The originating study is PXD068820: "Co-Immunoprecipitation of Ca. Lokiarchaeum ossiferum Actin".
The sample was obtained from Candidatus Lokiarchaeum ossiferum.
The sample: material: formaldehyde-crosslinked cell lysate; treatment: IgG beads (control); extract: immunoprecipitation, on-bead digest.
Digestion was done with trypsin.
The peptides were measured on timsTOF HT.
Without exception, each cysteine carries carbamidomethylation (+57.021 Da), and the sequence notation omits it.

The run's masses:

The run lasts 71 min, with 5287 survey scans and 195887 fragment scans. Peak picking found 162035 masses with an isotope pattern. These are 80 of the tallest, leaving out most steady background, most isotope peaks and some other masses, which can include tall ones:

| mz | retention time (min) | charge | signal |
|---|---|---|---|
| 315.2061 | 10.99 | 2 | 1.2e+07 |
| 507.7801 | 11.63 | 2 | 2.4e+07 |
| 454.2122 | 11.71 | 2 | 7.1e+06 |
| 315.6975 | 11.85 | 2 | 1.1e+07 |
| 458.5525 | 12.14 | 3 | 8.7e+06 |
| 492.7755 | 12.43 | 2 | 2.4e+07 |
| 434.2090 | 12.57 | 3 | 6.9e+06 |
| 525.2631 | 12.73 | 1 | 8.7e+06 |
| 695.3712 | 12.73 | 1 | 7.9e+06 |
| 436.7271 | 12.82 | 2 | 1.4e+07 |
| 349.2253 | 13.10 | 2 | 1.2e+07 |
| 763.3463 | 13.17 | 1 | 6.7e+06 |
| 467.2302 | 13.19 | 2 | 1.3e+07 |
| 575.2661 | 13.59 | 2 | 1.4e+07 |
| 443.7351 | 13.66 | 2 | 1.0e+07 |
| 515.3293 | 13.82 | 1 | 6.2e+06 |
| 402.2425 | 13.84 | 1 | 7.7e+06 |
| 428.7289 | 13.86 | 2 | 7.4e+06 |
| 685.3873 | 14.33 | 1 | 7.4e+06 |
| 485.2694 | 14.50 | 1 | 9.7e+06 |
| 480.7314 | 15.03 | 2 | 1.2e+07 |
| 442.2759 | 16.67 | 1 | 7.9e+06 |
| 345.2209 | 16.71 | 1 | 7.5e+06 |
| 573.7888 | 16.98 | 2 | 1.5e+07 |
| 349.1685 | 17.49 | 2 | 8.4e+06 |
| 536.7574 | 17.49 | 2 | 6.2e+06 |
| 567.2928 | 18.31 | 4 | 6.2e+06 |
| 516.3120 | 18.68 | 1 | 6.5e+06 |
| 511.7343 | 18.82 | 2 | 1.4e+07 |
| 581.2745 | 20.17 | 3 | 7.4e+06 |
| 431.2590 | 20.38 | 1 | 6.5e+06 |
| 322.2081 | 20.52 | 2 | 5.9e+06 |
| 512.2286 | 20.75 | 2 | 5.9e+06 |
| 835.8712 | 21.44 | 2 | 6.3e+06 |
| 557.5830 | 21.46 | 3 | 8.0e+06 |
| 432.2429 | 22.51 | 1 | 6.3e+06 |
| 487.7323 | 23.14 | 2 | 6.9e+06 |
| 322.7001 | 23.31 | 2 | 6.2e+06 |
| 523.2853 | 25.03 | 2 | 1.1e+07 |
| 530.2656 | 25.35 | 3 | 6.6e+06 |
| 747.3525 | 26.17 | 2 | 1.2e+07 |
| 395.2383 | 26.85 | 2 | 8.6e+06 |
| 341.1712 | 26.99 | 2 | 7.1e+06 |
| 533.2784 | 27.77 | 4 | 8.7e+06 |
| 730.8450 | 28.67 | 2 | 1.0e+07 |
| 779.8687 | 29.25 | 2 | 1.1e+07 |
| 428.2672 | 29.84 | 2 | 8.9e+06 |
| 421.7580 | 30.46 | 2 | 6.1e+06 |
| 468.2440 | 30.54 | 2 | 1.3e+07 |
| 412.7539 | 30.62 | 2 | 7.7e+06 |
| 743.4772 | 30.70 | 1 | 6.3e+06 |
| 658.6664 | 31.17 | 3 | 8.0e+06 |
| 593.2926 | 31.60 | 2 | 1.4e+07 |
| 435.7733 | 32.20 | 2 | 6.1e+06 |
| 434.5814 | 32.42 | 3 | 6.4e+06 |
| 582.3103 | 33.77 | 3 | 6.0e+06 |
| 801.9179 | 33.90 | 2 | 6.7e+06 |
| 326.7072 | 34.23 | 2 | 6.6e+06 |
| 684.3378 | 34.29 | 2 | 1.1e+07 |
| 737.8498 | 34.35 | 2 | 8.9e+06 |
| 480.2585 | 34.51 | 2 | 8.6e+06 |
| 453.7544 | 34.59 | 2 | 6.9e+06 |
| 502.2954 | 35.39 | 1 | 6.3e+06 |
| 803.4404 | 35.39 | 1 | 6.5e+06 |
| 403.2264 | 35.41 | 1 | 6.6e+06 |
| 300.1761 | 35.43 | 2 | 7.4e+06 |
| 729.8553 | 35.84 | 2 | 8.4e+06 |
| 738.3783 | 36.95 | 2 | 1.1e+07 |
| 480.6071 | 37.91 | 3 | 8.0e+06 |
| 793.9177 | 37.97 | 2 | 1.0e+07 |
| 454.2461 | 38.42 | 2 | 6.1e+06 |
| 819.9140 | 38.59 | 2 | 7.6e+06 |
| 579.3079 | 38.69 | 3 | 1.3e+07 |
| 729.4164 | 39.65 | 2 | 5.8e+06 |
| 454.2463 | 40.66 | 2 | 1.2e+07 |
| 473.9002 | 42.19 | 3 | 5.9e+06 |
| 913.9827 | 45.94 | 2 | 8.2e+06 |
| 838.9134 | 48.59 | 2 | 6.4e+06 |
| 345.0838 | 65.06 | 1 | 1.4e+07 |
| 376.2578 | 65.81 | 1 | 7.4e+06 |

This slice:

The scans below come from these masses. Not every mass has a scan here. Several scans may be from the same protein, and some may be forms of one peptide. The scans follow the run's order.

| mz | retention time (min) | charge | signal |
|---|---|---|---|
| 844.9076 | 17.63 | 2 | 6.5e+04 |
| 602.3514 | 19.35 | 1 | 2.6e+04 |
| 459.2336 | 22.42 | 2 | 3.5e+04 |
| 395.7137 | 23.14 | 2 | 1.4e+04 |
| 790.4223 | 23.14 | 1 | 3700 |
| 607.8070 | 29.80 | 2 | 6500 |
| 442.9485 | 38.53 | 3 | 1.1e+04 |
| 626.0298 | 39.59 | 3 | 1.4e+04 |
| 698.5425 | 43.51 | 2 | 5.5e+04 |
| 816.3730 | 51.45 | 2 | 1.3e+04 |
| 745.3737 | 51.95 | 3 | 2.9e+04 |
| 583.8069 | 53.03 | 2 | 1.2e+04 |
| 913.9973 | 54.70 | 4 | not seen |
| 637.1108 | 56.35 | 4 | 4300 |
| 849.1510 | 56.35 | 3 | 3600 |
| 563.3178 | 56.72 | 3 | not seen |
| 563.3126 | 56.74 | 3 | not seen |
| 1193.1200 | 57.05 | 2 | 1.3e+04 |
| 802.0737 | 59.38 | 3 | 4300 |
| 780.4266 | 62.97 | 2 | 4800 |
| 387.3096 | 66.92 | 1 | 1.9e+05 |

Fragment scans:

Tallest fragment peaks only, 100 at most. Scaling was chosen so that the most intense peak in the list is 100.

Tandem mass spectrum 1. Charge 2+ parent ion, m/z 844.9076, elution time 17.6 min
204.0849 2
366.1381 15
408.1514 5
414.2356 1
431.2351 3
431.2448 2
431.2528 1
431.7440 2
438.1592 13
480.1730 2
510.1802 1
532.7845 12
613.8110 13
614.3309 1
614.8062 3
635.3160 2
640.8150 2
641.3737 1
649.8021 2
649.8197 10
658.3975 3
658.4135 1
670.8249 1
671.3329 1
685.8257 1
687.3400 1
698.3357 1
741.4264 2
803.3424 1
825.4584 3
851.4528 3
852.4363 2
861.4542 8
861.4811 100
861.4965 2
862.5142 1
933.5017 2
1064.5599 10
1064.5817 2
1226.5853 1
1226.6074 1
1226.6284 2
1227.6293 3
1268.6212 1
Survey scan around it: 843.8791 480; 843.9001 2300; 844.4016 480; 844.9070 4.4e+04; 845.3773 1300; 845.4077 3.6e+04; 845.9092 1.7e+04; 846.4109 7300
Peptide: unknown

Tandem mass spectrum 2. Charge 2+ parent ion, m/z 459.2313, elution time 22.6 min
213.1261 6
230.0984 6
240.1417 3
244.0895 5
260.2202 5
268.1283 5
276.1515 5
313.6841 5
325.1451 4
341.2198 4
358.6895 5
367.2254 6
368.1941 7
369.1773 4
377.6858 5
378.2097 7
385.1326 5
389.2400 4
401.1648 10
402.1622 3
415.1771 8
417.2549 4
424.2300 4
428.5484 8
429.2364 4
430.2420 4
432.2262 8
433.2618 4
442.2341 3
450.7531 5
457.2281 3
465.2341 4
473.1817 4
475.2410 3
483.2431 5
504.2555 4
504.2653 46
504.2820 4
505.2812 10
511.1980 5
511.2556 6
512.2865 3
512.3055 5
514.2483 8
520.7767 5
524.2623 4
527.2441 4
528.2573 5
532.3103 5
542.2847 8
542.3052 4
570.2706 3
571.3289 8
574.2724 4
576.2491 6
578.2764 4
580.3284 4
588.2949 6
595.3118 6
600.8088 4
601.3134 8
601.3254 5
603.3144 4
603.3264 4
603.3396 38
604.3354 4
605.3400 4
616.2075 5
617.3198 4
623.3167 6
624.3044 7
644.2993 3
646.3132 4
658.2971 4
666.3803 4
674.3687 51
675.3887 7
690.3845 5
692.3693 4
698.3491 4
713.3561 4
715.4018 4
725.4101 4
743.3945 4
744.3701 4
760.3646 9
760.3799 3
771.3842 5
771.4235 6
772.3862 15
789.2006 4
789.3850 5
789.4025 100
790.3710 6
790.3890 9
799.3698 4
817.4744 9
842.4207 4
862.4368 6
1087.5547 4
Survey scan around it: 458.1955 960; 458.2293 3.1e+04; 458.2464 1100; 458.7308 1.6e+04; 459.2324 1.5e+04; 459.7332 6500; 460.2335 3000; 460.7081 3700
Peptide: GADAVDIEK - confident, 99%
Protein: Peptidase T (NEF87_000670, A0ABY6HLJ0)
Fragment annotation: 244.0895 (b3) | 276.1515 (y2) | 389.2400 (y3) | 401.1648 (internal DAVD) | 457.2281 (internal VDIE) | 504.2653 (y4) | 603.3396 (y5) | 624.3044 (b7-H2O) | 674.3687 (y6) | 771.3842 (y7-H2O) | 772.3862 (y7-NH3) | 789.4025 (y7) | 842.4207 (y8-H2O)

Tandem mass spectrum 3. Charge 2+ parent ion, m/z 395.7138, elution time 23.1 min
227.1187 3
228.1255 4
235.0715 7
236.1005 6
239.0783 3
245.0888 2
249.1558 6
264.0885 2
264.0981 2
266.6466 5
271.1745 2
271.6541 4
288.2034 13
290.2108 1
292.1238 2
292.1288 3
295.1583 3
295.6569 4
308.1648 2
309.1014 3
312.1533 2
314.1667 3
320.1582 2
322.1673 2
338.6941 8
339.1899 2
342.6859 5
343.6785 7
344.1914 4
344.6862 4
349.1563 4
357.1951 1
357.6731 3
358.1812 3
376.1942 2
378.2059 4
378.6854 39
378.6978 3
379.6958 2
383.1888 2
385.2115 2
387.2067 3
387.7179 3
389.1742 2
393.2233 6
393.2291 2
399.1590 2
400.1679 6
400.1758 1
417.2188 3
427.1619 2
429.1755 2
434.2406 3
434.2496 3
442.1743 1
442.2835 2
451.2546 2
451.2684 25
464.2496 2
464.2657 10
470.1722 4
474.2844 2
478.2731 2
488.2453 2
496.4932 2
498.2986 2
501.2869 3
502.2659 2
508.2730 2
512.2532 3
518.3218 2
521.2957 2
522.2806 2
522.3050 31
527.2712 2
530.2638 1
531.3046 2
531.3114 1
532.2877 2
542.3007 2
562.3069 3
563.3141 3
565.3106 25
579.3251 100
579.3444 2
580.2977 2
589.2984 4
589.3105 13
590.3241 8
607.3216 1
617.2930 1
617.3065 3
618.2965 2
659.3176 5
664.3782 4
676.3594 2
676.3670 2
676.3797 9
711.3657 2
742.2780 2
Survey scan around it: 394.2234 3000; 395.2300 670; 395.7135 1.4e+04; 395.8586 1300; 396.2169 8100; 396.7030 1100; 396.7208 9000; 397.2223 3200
Peptide: NPGAYLR - confident, 98%
Protein: VCP-like ATPase (NEF87_004010, A0ABY6HW16)
Fragment annotation: 271.1745 (y2-NH3) | 288.2034 (y2) | 292.1288 (internal GAY) | 338.6941 (y6++) | 387.2067 (precursor-NH3++) | 434.2406 (y3-NH3) | 451.2684 (y3) | 502.2659 (internal PGAYL) | 522.3050 (y4) | 562.3069 (y5-NH3) | 579.3251 (y5) | 676.3797 (y6)

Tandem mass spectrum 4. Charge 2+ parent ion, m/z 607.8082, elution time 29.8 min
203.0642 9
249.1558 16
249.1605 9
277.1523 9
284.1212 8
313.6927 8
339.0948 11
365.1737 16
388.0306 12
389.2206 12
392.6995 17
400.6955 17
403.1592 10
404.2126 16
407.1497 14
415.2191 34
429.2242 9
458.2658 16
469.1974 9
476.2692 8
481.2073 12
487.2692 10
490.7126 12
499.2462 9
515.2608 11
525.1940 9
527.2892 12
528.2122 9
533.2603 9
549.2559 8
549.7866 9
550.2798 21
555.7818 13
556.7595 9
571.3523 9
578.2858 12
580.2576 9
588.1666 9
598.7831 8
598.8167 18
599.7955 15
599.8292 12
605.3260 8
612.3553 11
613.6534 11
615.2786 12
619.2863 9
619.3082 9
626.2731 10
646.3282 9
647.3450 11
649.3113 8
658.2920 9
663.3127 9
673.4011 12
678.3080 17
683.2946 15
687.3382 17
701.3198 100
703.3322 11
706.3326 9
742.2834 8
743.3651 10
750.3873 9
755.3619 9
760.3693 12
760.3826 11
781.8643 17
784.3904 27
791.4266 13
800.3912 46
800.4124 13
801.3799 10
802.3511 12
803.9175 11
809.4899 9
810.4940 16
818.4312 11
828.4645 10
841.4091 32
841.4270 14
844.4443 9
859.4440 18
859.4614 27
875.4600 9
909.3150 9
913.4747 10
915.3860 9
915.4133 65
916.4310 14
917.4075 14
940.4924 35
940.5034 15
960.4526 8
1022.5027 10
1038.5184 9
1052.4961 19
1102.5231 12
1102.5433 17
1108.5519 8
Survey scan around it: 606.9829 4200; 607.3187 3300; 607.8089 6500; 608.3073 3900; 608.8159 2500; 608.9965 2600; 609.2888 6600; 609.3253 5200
Peptide: LSVDVGEENPR - probable, 90%
Protein: tRNA-binding domain-containing protein (NEF87_002921, A0ABY6HVM4)
Fragment annotation: 400.6955 (y7++) | 415.2191 (b4) | 515.2608 (y4) | 701.3198 (y6) | 800.3912 (y7) | 915.4133 (y8)

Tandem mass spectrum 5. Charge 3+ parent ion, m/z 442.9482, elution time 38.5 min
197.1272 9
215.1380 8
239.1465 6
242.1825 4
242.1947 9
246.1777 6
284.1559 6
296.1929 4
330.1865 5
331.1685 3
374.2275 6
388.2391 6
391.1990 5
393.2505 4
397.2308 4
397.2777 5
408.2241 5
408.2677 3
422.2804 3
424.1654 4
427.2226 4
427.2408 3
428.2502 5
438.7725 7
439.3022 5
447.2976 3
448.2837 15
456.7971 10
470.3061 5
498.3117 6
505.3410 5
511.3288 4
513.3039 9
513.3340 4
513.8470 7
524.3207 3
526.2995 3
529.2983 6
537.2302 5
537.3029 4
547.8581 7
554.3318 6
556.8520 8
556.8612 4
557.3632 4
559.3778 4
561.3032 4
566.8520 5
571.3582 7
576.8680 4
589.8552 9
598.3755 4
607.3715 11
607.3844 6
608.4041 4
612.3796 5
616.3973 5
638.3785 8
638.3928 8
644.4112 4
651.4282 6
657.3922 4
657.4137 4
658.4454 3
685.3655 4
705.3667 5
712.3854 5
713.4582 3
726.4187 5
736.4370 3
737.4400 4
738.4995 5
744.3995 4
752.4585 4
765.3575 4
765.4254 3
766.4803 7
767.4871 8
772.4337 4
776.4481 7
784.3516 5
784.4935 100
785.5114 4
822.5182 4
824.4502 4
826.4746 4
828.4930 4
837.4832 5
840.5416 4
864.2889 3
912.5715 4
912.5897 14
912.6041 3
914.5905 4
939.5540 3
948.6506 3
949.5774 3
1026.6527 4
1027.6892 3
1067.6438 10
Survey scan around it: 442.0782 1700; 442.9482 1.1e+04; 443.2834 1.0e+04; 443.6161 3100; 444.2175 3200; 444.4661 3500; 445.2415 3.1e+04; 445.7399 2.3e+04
Peptide: ITSIKPAGISLVK - confident, 99%
Protein: VCP-like ATPase (NEF87_004010, A0ABY6HW16)
Fragment annotation: 197.1272 (b2-H2O) | 215.1380 (b2) | 246.1777 (y2) | 284.1559 (b3-H2O) | 448.2837 (y9-NH3++) | 456.7971 (y9++) | 513.3340 (y10++) | 547.8581 (y11-H2O++) | 556.8520 (y11++) | 559.3778 (y5) | 598.3755 (y12-H2O++) | 607.3844 (y12++) | 616.3973 (y6) | 766.4803 (y8-H2O) | 784.4935 (y8) | 912.5897 (y9)

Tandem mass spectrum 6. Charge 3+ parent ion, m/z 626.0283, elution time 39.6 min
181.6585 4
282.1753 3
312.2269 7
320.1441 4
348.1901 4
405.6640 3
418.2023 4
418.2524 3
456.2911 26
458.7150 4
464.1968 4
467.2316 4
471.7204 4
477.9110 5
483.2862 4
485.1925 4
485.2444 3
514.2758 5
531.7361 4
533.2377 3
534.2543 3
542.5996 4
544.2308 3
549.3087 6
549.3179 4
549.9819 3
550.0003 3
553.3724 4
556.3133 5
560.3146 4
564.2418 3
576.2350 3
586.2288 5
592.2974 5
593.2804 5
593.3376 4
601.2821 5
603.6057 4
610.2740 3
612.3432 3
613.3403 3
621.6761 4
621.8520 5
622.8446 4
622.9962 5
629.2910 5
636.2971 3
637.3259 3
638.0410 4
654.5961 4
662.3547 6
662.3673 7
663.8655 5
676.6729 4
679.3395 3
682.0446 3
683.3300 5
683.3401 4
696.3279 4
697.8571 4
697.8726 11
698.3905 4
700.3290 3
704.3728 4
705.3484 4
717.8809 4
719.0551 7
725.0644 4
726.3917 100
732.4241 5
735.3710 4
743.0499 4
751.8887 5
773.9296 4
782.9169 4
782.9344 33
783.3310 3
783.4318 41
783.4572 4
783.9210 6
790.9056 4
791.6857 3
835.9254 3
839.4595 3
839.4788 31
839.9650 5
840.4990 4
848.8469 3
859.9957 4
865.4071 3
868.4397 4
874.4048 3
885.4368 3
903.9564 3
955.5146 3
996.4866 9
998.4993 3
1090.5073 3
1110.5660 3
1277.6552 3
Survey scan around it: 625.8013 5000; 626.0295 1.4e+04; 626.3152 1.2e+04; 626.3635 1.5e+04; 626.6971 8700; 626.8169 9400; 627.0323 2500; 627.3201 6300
Peptide: VVIIGATNRPNAVDPALR - probable, 90%
Protein: VCP-like ATPase (NEF87_004010, A0ABY6HW16)
Fragment annotation: 312.2269 (b3) | 456.2911 (y4) | 553.3724 (b6) | 662.3547 (y12++) | 697.8726 (y13++) | 717.8809 (y14-NH3++) | 726.3917 (y14++) | 773.9296 (y15-H2O++) | 782.9344 (y15++) | 783.4318 (y15++ iso1) | 839.4788 (y16++)

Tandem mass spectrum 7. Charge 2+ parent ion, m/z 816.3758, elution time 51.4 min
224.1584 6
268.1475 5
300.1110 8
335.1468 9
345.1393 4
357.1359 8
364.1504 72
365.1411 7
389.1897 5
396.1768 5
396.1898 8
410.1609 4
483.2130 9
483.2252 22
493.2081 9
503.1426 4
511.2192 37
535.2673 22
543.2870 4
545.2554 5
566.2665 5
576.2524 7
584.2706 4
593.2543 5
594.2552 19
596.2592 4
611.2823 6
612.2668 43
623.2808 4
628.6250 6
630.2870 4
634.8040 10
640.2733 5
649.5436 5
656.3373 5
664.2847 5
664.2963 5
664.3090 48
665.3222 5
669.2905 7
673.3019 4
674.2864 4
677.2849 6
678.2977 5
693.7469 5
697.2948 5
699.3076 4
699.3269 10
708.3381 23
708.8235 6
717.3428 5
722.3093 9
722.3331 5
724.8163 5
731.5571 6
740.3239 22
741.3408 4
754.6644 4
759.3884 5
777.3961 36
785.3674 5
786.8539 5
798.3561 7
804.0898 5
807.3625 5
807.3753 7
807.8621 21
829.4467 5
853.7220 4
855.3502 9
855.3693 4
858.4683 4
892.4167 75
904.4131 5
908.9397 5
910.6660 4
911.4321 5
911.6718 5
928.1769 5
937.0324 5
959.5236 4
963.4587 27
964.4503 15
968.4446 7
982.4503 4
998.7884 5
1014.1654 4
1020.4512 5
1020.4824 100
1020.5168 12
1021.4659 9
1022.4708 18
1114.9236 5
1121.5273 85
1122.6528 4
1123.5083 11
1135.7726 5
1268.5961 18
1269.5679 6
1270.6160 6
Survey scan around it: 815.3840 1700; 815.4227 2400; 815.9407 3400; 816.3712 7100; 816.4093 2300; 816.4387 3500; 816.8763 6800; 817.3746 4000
Peptide: TDFFTGADIESLCR - confident, 99%
Protein: VCP-like ATPase (NEF87_004010, A0ABY6HW16)
Fragment annotation: 335.1468 (y2) | 345.1393 (internal TGAD) | 364.1504 (b3) | 396.1898 (internal FFT) | 483.2252 (a4) | 493.2081 (b4-H2O) | 511.2192 (b4) | 535.2673 (y4) | 584.2706 (a5) | 594.2552 (b5-H2O) | 612.2668 (b5) | 634.8040 (y11++) | 664.3090 (y5) | 669.2905 (b6) | 699.3269 (y12-H2O++) | 708.3381 (y12++) | 722.3093 (b7-H2O) | 740.3239 (b7) | 759.3884 (y6-H2O) | 777.3961 (y6) | 807.3625 (precursor-H2O++) | 807.8621 (precursor-NH3++) | 855.3502 (b8) | 892.4167 (y7) | 963.4587 (y8) | 968.4446 (b9) | 1020.4824 (y9) | 1121.5273 (y10) | 1268.5961 (y11)

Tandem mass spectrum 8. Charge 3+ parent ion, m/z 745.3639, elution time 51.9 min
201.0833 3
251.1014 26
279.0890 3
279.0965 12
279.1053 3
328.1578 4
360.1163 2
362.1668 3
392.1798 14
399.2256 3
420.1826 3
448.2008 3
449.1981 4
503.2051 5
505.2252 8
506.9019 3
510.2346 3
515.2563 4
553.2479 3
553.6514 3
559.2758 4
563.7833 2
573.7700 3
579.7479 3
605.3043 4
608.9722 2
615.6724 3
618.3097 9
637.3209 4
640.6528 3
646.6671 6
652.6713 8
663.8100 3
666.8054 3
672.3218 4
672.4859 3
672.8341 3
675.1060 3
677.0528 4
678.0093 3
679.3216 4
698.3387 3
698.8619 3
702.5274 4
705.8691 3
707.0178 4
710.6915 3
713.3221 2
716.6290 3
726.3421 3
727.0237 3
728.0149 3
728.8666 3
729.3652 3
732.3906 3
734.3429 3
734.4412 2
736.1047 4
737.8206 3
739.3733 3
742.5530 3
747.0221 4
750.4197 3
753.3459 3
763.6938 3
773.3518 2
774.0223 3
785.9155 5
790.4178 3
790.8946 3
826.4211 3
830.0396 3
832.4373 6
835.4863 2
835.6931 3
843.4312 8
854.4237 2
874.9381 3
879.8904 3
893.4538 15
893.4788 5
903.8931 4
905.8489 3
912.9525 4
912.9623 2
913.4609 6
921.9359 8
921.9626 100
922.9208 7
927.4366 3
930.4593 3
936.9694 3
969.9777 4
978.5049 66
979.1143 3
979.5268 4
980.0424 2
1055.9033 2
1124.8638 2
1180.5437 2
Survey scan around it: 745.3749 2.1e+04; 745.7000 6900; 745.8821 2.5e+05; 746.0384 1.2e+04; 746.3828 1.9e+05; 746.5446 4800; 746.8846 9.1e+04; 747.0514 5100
Peptide: DYIGTDLIHTDGTTLLGADDK - probable, 90%
Protein: Peptidase T (NEF87_000670, A0ABY6HLJ0)
Fragment annotation: 251.1014 (a2) | 279.0965 (b2) | 392.1798 (b3) | 448.2008 (y4) | 449.1981 (b4) | 505.2252 (y5) | 618.3097 (y6) | 652.6713 (y19+++) | 663.8100 (y13-NH3++) | 672.3218 (y13++) | 707.0178 (y20+++) | 728.8666 (y14++) | 729.3652 (y14++ iso1) | 739.3733 (precursor-H2O+++) | 832.4373 (y8) | 893.4538 (y17++) | 912.9525 (y18-H2O++) | 913.4609 (y18-H2O++ iso1) | 921.9626 (y18++) | 969.9777 (y19-NH3++) | 978.5049 (y19++)

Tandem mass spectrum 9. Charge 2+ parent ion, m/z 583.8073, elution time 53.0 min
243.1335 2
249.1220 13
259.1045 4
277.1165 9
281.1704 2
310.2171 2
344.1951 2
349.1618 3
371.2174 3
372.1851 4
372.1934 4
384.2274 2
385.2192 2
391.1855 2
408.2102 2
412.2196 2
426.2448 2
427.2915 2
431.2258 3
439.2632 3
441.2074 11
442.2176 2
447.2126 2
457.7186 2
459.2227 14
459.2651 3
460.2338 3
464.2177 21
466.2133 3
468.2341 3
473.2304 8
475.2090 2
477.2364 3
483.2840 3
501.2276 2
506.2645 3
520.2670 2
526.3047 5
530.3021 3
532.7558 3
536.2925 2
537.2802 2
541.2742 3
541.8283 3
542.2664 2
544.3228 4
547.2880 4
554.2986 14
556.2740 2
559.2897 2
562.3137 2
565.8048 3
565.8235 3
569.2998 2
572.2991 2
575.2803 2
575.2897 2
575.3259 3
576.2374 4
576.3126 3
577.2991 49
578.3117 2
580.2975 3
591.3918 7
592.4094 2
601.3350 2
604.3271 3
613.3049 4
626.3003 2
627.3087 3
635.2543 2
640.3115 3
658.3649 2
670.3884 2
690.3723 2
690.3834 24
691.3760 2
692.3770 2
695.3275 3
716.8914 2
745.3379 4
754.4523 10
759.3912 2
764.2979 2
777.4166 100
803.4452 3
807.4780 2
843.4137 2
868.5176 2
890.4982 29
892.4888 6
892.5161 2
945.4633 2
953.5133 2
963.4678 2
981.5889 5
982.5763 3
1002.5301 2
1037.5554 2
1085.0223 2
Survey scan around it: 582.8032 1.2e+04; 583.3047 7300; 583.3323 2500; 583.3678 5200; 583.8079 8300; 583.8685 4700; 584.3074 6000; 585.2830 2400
Peptide: EFISILGMEK - confident, 99%
Protein: Peptidase T (NEF87_000670, A0ABY6HLJ0)
Fragment annotation: 249.1220 (a2) | 259.1045 (b2-H2O) | 277.1165 (b2) | 372.1934 (b3-H2O) | 427.2915 (internal ISIL) | 459.2227 (b4-H2O) | 464.2177 (y4) | 477.2364 (b4) | 559.2897 (y5-H2O) | 572.2991 (b5-H2O) | 575.2897 (precursor-NH3++) | 577.2991 (y5) | 690.3834 (y6) | 777.4166 (y7) | 890.4982 (y8) | 1037.5554 (y9)

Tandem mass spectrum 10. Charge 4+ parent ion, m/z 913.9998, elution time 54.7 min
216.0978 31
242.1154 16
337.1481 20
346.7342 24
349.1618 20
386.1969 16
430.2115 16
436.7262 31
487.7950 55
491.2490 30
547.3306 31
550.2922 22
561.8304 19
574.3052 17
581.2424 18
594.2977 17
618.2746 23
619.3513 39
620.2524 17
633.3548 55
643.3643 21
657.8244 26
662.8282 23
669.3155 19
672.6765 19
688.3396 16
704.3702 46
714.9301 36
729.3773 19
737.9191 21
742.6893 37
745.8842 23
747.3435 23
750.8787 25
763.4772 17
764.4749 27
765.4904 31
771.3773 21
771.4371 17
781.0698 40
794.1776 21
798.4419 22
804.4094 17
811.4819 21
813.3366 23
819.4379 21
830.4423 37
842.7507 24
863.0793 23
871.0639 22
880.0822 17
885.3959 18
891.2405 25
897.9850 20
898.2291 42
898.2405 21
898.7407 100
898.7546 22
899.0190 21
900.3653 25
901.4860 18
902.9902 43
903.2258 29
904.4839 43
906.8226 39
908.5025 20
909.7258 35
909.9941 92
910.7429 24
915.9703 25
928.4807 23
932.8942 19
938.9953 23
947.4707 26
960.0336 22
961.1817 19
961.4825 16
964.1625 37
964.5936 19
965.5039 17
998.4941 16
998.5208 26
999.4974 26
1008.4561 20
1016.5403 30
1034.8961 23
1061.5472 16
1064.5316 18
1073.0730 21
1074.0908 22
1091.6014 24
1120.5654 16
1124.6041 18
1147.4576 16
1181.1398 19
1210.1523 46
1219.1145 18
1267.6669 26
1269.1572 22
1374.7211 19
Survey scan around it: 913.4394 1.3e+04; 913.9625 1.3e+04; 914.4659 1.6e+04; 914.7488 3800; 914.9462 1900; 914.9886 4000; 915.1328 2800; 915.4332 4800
Peptide: none found

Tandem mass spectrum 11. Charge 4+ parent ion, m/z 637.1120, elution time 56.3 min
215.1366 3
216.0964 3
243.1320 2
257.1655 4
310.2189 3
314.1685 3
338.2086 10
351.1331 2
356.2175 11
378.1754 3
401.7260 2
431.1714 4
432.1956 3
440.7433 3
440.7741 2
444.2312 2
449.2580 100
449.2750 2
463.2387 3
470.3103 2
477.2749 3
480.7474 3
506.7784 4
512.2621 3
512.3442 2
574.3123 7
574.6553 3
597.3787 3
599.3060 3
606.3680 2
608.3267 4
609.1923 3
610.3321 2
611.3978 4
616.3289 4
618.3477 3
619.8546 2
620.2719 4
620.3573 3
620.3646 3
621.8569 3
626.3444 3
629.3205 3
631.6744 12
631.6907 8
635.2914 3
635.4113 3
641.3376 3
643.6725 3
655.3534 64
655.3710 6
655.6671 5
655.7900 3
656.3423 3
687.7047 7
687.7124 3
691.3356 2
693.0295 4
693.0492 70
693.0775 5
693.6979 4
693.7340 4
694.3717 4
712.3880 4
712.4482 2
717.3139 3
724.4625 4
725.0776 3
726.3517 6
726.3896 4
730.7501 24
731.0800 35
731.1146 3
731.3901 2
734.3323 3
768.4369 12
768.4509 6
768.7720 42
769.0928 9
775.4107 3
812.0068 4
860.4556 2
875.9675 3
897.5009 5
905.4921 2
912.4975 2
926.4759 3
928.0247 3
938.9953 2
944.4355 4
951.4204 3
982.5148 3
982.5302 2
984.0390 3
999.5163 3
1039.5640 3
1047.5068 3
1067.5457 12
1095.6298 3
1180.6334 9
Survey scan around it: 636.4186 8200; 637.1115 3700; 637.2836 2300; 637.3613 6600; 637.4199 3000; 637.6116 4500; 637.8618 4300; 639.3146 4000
Peptide: EIILIAATNRPDILDPALMRPGR - confident, 99%
Protein: VCP-like ATPase (NEF87_004010, A0ABY6HW16)
Fragment annotation: 215.1366 (a2) | 216.0964 (internal TN) | 243.1320 (b2) | 338.2086 (b3-H2O) | 356.2175 (b3) | 440.7433 (y8-NH3++) | 449.2580 (y8++) | 506.7784 (y9++) | 574.3123 (y15+++) | 599.3060 (y5-NH3) | 616.3289 (y5) | 619.8546 (y11++) | 620.3573 (y11++ iso1) | 631.6744 (y17+++) | 635.4113 (b6-H2O) | 655.3534 (y18+++) | 693.0492 (y19+++) | 712.3880 (y6-NH3) | 724.4625 (b7) | 730.7501 (y20+++) | 731.0800 (y20+++ iso1) | 768.4369 (y21+++) | 897.5009 (y8) | 982.5302 (y18++)

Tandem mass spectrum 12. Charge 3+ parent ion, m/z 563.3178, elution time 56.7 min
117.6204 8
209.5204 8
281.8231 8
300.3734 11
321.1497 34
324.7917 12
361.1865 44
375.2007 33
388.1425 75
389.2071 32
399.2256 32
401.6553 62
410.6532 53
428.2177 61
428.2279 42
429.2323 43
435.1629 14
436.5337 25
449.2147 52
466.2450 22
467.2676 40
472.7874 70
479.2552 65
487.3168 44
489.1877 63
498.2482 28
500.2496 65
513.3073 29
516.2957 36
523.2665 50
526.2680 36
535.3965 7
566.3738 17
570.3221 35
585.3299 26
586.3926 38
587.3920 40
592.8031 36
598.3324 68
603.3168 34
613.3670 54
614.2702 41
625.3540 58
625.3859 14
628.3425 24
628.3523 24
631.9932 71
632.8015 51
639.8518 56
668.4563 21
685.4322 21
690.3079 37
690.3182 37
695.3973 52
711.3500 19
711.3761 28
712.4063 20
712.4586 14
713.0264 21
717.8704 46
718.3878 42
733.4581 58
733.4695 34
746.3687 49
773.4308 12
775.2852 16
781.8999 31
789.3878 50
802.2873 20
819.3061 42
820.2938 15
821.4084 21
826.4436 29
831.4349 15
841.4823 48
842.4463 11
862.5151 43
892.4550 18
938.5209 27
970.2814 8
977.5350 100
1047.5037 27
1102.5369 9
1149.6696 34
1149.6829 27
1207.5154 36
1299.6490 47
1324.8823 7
Peptide: KNANIGIDEFVNILK - confident, 99%
Protein: VCP-like ATPase (NEF87_004010, A0ABY6HW16)
Fragment annotation: 428.2279 (b4) | 487.3168 (y4) | 586.3926 (y5) | 592.8031 (b11-NH3++) | 598.3324 (b6) | 733.4581 (y6) | 826.4436 (b8) | 862.5151 (y7) | 977.5350 (y8) | 1102.5369 (b10)

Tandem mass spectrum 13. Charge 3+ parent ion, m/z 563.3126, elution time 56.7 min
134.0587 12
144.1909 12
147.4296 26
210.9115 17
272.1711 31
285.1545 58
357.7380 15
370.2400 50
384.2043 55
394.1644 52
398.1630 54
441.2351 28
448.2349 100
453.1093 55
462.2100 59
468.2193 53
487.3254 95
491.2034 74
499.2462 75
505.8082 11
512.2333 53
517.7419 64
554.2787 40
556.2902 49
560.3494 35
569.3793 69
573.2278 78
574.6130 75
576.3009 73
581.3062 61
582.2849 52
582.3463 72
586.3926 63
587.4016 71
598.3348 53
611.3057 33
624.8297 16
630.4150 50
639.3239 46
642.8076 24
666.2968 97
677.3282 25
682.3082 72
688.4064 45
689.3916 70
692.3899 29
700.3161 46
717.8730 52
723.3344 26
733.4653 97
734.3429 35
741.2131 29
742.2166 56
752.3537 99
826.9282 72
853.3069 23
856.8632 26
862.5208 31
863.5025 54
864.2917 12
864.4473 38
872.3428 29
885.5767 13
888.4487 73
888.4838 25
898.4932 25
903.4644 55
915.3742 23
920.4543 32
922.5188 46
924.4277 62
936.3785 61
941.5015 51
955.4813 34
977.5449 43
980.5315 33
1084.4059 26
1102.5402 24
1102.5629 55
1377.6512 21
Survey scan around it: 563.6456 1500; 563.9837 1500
Same precursor as scan 12 and at about the same time. Shared peaks include scan 12's b6, y4, y5, y6, y7 and y8.
Peptide: KNANIGIDEFVNILK - probable, 90%
Protein: VCP-like ATPase (NEF87_004010, A0ABY6HW16)
Fragment annotation: 487.3254 (y4) | 569.3793 (y5-NH3) | 581.3062 (b6-NH3) | 586.3926 (y5) | 598.3348 (b6) | 733.4653 (y6) | 862.5208 (y7) | 955.4813 (b9) | 977.5449 (y8) | 1102.5629 (b10)

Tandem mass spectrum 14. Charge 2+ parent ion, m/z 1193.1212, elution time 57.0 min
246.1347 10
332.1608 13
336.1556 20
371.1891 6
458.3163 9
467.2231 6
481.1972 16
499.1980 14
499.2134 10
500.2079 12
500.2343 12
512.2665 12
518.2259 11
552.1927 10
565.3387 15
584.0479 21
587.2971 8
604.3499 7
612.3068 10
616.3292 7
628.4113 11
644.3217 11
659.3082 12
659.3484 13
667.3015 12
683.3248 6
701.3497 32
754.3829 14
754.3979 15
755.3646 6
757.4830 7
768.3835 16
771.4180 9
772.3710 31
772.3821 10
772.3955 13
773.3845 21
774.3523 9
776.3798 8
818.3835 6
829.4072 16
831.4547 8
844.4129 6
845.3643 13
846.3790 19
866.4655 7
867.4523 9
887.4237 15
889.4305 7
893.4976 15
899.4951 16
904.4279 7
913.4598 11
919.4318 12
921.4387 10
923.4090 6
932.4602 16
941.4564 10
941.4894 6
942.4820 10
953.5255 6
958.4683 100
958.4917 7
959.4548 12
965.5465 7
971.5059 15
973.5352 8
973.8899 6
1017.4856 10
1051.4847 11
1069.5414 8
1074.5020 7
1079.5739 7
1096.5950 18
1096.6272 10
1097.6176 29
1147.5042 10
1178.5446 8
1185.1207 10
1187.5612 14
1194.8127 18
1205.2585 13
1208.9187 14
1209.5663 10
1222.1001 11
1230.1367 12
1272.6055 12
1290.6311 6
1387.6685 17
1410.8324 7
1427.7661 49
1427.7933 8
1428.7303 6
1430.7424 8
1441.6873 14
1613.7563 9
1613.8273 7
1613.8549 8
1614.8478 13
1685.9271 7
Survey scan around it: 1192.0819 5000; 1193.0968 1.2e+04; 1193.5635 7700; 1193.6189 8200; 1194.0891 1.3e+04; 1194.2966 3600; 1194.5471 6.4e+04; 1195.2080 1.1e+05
Peptide: EQSTAAIAWPAYPQDQGLGIIR - probable, 90%
Protein: VCP-like ATPase (NEF87_004010, A0ABY6HW16)
Fragment annotation: 332.1608 (internal PAY) | 458.3163 (y4) | 499.2134 (b5-H2O) | 500.2079 (b5-NH3) | 628.4113 (y6) | 683.3248 (b7-H2O) | 701.3497 (b7) | 754.3829 (b8-H2O) | 755.3646 (b8-NH3) | 772.3821 (b8) | 899.4951 (y16++) | 958.4683 (b9) | 1079.5739 (y10-NH3) | 1096.5950 (y10) | 1272.6055 (b12-NH3) | 1427.7661 (y13) | 1613.8549 (y14) | 1614.8478 (y14 iso1)

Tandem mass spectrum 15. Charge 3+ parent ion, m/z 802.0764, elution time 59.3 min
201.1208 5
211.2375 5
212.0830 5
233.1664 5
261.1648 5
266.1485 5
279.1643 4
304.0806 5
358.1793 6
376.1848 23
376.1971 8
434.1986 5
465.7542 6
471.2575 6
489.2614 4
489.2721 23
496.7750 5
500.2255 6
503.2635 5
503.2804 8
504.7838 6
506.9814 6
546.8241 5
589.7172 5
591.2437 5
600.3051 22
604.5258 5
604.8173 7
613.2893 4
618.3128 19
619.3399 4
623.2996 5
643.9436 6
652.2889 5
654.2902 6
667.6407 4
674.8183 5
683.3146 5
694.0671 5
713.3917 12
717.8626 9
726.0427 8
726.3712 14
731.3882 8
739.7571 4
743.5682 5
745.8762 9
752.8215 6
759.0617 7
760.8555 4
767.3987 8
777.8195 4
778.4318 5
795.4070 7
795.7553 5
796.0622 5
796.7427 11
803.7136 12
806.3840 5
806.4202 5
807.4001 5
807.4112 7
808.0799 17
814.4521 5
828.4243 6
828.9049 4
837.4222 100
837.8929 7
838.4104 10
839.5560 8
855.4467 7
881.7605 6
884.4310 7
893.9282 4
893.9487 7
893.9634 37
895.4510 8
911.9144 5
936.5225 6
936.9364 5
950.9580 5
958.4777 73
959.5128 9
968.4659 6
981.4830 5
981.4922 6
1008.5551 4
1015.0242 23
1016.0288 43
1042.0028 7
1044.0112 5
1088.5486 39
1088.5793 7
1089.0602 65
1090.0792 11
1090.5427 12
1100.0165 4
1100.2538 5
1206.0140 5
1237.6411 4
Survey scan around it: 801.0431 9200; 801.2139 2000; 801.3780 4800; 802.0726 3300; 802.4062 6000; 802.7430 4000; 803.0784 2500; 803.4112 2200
Peptide: EVFIEIPSVHWSNVGGLEYTK - probable, 90%
Protein: VCP-like ATPase (NEF87_004010, A0ABY6HW16)
Fragment annotation: 201.1208 (a2) | 358.1793 (b3-H2O) | 376.1848 (b3) | 471.2575 (b4-H2O) | 489.2721 (b4) | 600.3051 (b5-H2O) | 618.3128 (b5) | 713.3917 (b6-H2O) | 726.0427 (y19+++) | 726.3712 (y19+++ iso1) | 731.3882 (b6) | 759.0617 (y20+++) | 767.3987 (y7) | 796.0622 (precursor-H2O+++) | 828.4243 (y15-H2O++) | 828.9049 (y15-NH3++) | 837.4222 (y15++) | 893.9634 (y16++) | 958.4777 (y17++) | 1015.0242 (y18++) | 1088.5486 (y19++)

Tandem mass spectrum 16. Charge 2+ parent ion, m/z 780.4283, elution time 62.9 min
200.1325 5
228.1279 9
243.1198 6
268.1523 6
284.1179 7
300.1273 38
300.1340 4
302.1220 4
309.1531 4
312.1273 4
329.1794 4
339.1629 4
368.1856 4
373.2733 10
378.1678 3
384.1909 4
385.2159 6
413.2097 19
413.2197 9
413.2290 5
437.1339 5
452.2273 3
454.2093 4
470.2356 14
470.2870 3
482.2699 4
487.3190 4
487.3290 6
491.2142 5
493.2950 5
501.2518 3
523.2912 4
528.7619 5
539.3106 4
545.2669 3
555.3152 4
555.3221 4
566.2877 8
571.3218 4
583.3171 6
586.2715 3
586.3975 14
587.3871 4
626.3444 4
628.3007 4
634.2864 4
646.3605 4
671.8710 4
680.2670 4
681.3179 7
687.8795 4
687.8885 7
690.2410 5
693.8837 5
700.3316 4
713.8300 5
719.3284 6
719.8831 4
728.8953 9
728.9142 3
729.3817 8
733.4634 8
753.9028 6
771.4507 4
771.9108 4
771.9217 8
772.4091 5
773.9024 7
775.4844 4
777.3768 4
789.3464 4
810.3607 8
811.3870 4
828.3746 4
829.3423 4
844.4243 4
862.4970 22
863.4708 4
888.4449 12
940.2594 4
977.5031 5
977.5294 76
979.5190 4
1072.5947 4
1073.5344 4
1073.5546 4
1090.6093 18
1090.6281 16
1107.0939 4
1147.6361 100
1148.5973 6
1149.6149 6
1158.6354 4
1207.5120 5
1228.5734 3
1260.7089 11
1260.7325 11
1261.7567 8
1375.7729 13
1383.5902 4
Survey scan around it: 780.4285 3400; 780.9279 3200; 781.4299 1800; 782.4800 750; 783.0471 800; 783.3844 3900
Relative to scan 13, this peptide measures about 128.07 Da lighter. The peaks in common include scan 13's y4, y5, y6 and y8.
Peptide: NANIGIDEFVNILK - confident, 99%
Protein: VCP-like ATPase (NEF87_004010, A0ABY6HW16)
Fragment annotation: 300.1273 (b3) | 385.2159 (a4) | 413.2097 (b4) | 452.2273 (b5-H2O) | 470.2356 (b5) | 487.3190 (y4) | 491.2142 (internal DEFV) | 555.3221 (a6) | 566.2877 (b6-NH3) | 583.3171 (b6) | 586.3975 (y5) | 681.3179 (b7-NH3) | 687.8885 (y12++) | 733.4634 (y6) | 771.9108 (precursor-NH3++) | 772.4091 (precursor-NH3++ iso1) | 810.3607 (b8-NH3) | 862.4970 (y7) | 977.5294 (y8) | 1072.5947 (y9-H2O) | 1073.5344 (b10) | 1090.6093 (y9) | 1147.6361 (y10) | 1260.7089 (y11)

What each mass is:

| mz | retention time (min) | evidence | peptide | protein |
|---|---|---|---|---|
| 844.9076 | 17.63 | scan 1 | unlabelled | - |
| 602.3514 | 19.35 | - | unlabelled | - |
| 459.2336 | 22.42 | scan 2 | GADAVDIEK | Peptidase T (A0ABY6HLJ0) |
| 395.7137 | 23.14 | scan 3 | NPGAYLR | VCP-like ATPase (A0ABY6HW16) |
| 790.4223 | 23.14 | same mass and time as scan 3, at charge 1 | NPGAYLR | VCP-like ATPase (A0ABY6HW16) |
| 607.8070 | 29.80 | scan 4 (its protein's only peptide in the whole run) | LSVDVGEENPR | tRNA-binding domain-containing protein (A0ABY6HVM4) (rests on one peptide) |
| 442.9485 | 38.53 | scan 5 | ITSIKPAGISLVK | VCP-like ATPase (A0ABY6HW16) |
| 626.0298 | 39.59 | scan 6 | VVIIGATNRPNAVDPALR | VCP-like ATPase (A0ABY6HW16) |
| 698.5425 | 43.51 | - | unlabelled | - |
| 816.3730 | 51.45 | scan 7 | TDFFTGADIESLCR | VCP-like ATPase (A0ABY6HW16) |
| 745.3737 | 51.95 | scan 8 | DYIGTDLIHTDGTTLLGADDK | Peptidase T (A0ABY6HLJ0) |
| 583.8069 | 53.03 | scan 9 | EFISILGMEK | Peptidase T (A0ABY6HLJ0) |
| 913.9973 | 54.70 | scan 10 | unlabelled | - |
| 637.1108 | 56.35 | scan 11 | EIILIAATNRPDILDPALMRPGR | VCP-like ATPase (A0ABY6HW16) |
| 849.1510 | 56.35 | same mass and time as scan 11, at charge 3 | EIILIAATNRPDILDPALMRPGR | VCP-like ATPase (A0ABY6HW16) |
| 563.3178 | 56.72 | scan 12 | KNANIGIDEFVNILK | VCP-like ATPase (A0ABY6HW16) |
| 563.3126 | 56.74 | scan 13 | KNANIGIDEFVNILK | VCP-like ATPase (A0ABY6HW16) |
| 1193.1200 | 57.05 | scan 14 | EQSTAAIAWPAYPQDQGLGIIR | VCP-like ATPase (A0ABY6HW16) |
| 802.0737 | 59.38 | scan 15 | EVFIEIPSVHWSNVGGLEYTK | VCP-like ATPase (A0ABY6HW16) |
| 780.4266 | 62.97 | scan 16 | NANIGIDEFVNILK | VCP-like ATPase (A0ABY6HW16) |
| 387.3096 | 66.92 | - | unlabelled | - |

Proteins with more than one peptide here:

- Scans 2, 8 and 9: 3 peptides of Peptidase T (NEF87_000670, A0ABY6HLJ0). These scans cover residues 127-147, 184-192 and 388-397 of its 414 residues.
- Scans 3, 5, 6, 7, 11, 12, 13, 14, 15 and 16: 9 peptides of VCP-like ATPase (NEF87_004010, A0ABY6HW16). These scans cover residues 58-79, 86-100, 157-169, 331-348, 456-476, 489-495, 605-627 and 668-681 of its 746 residues.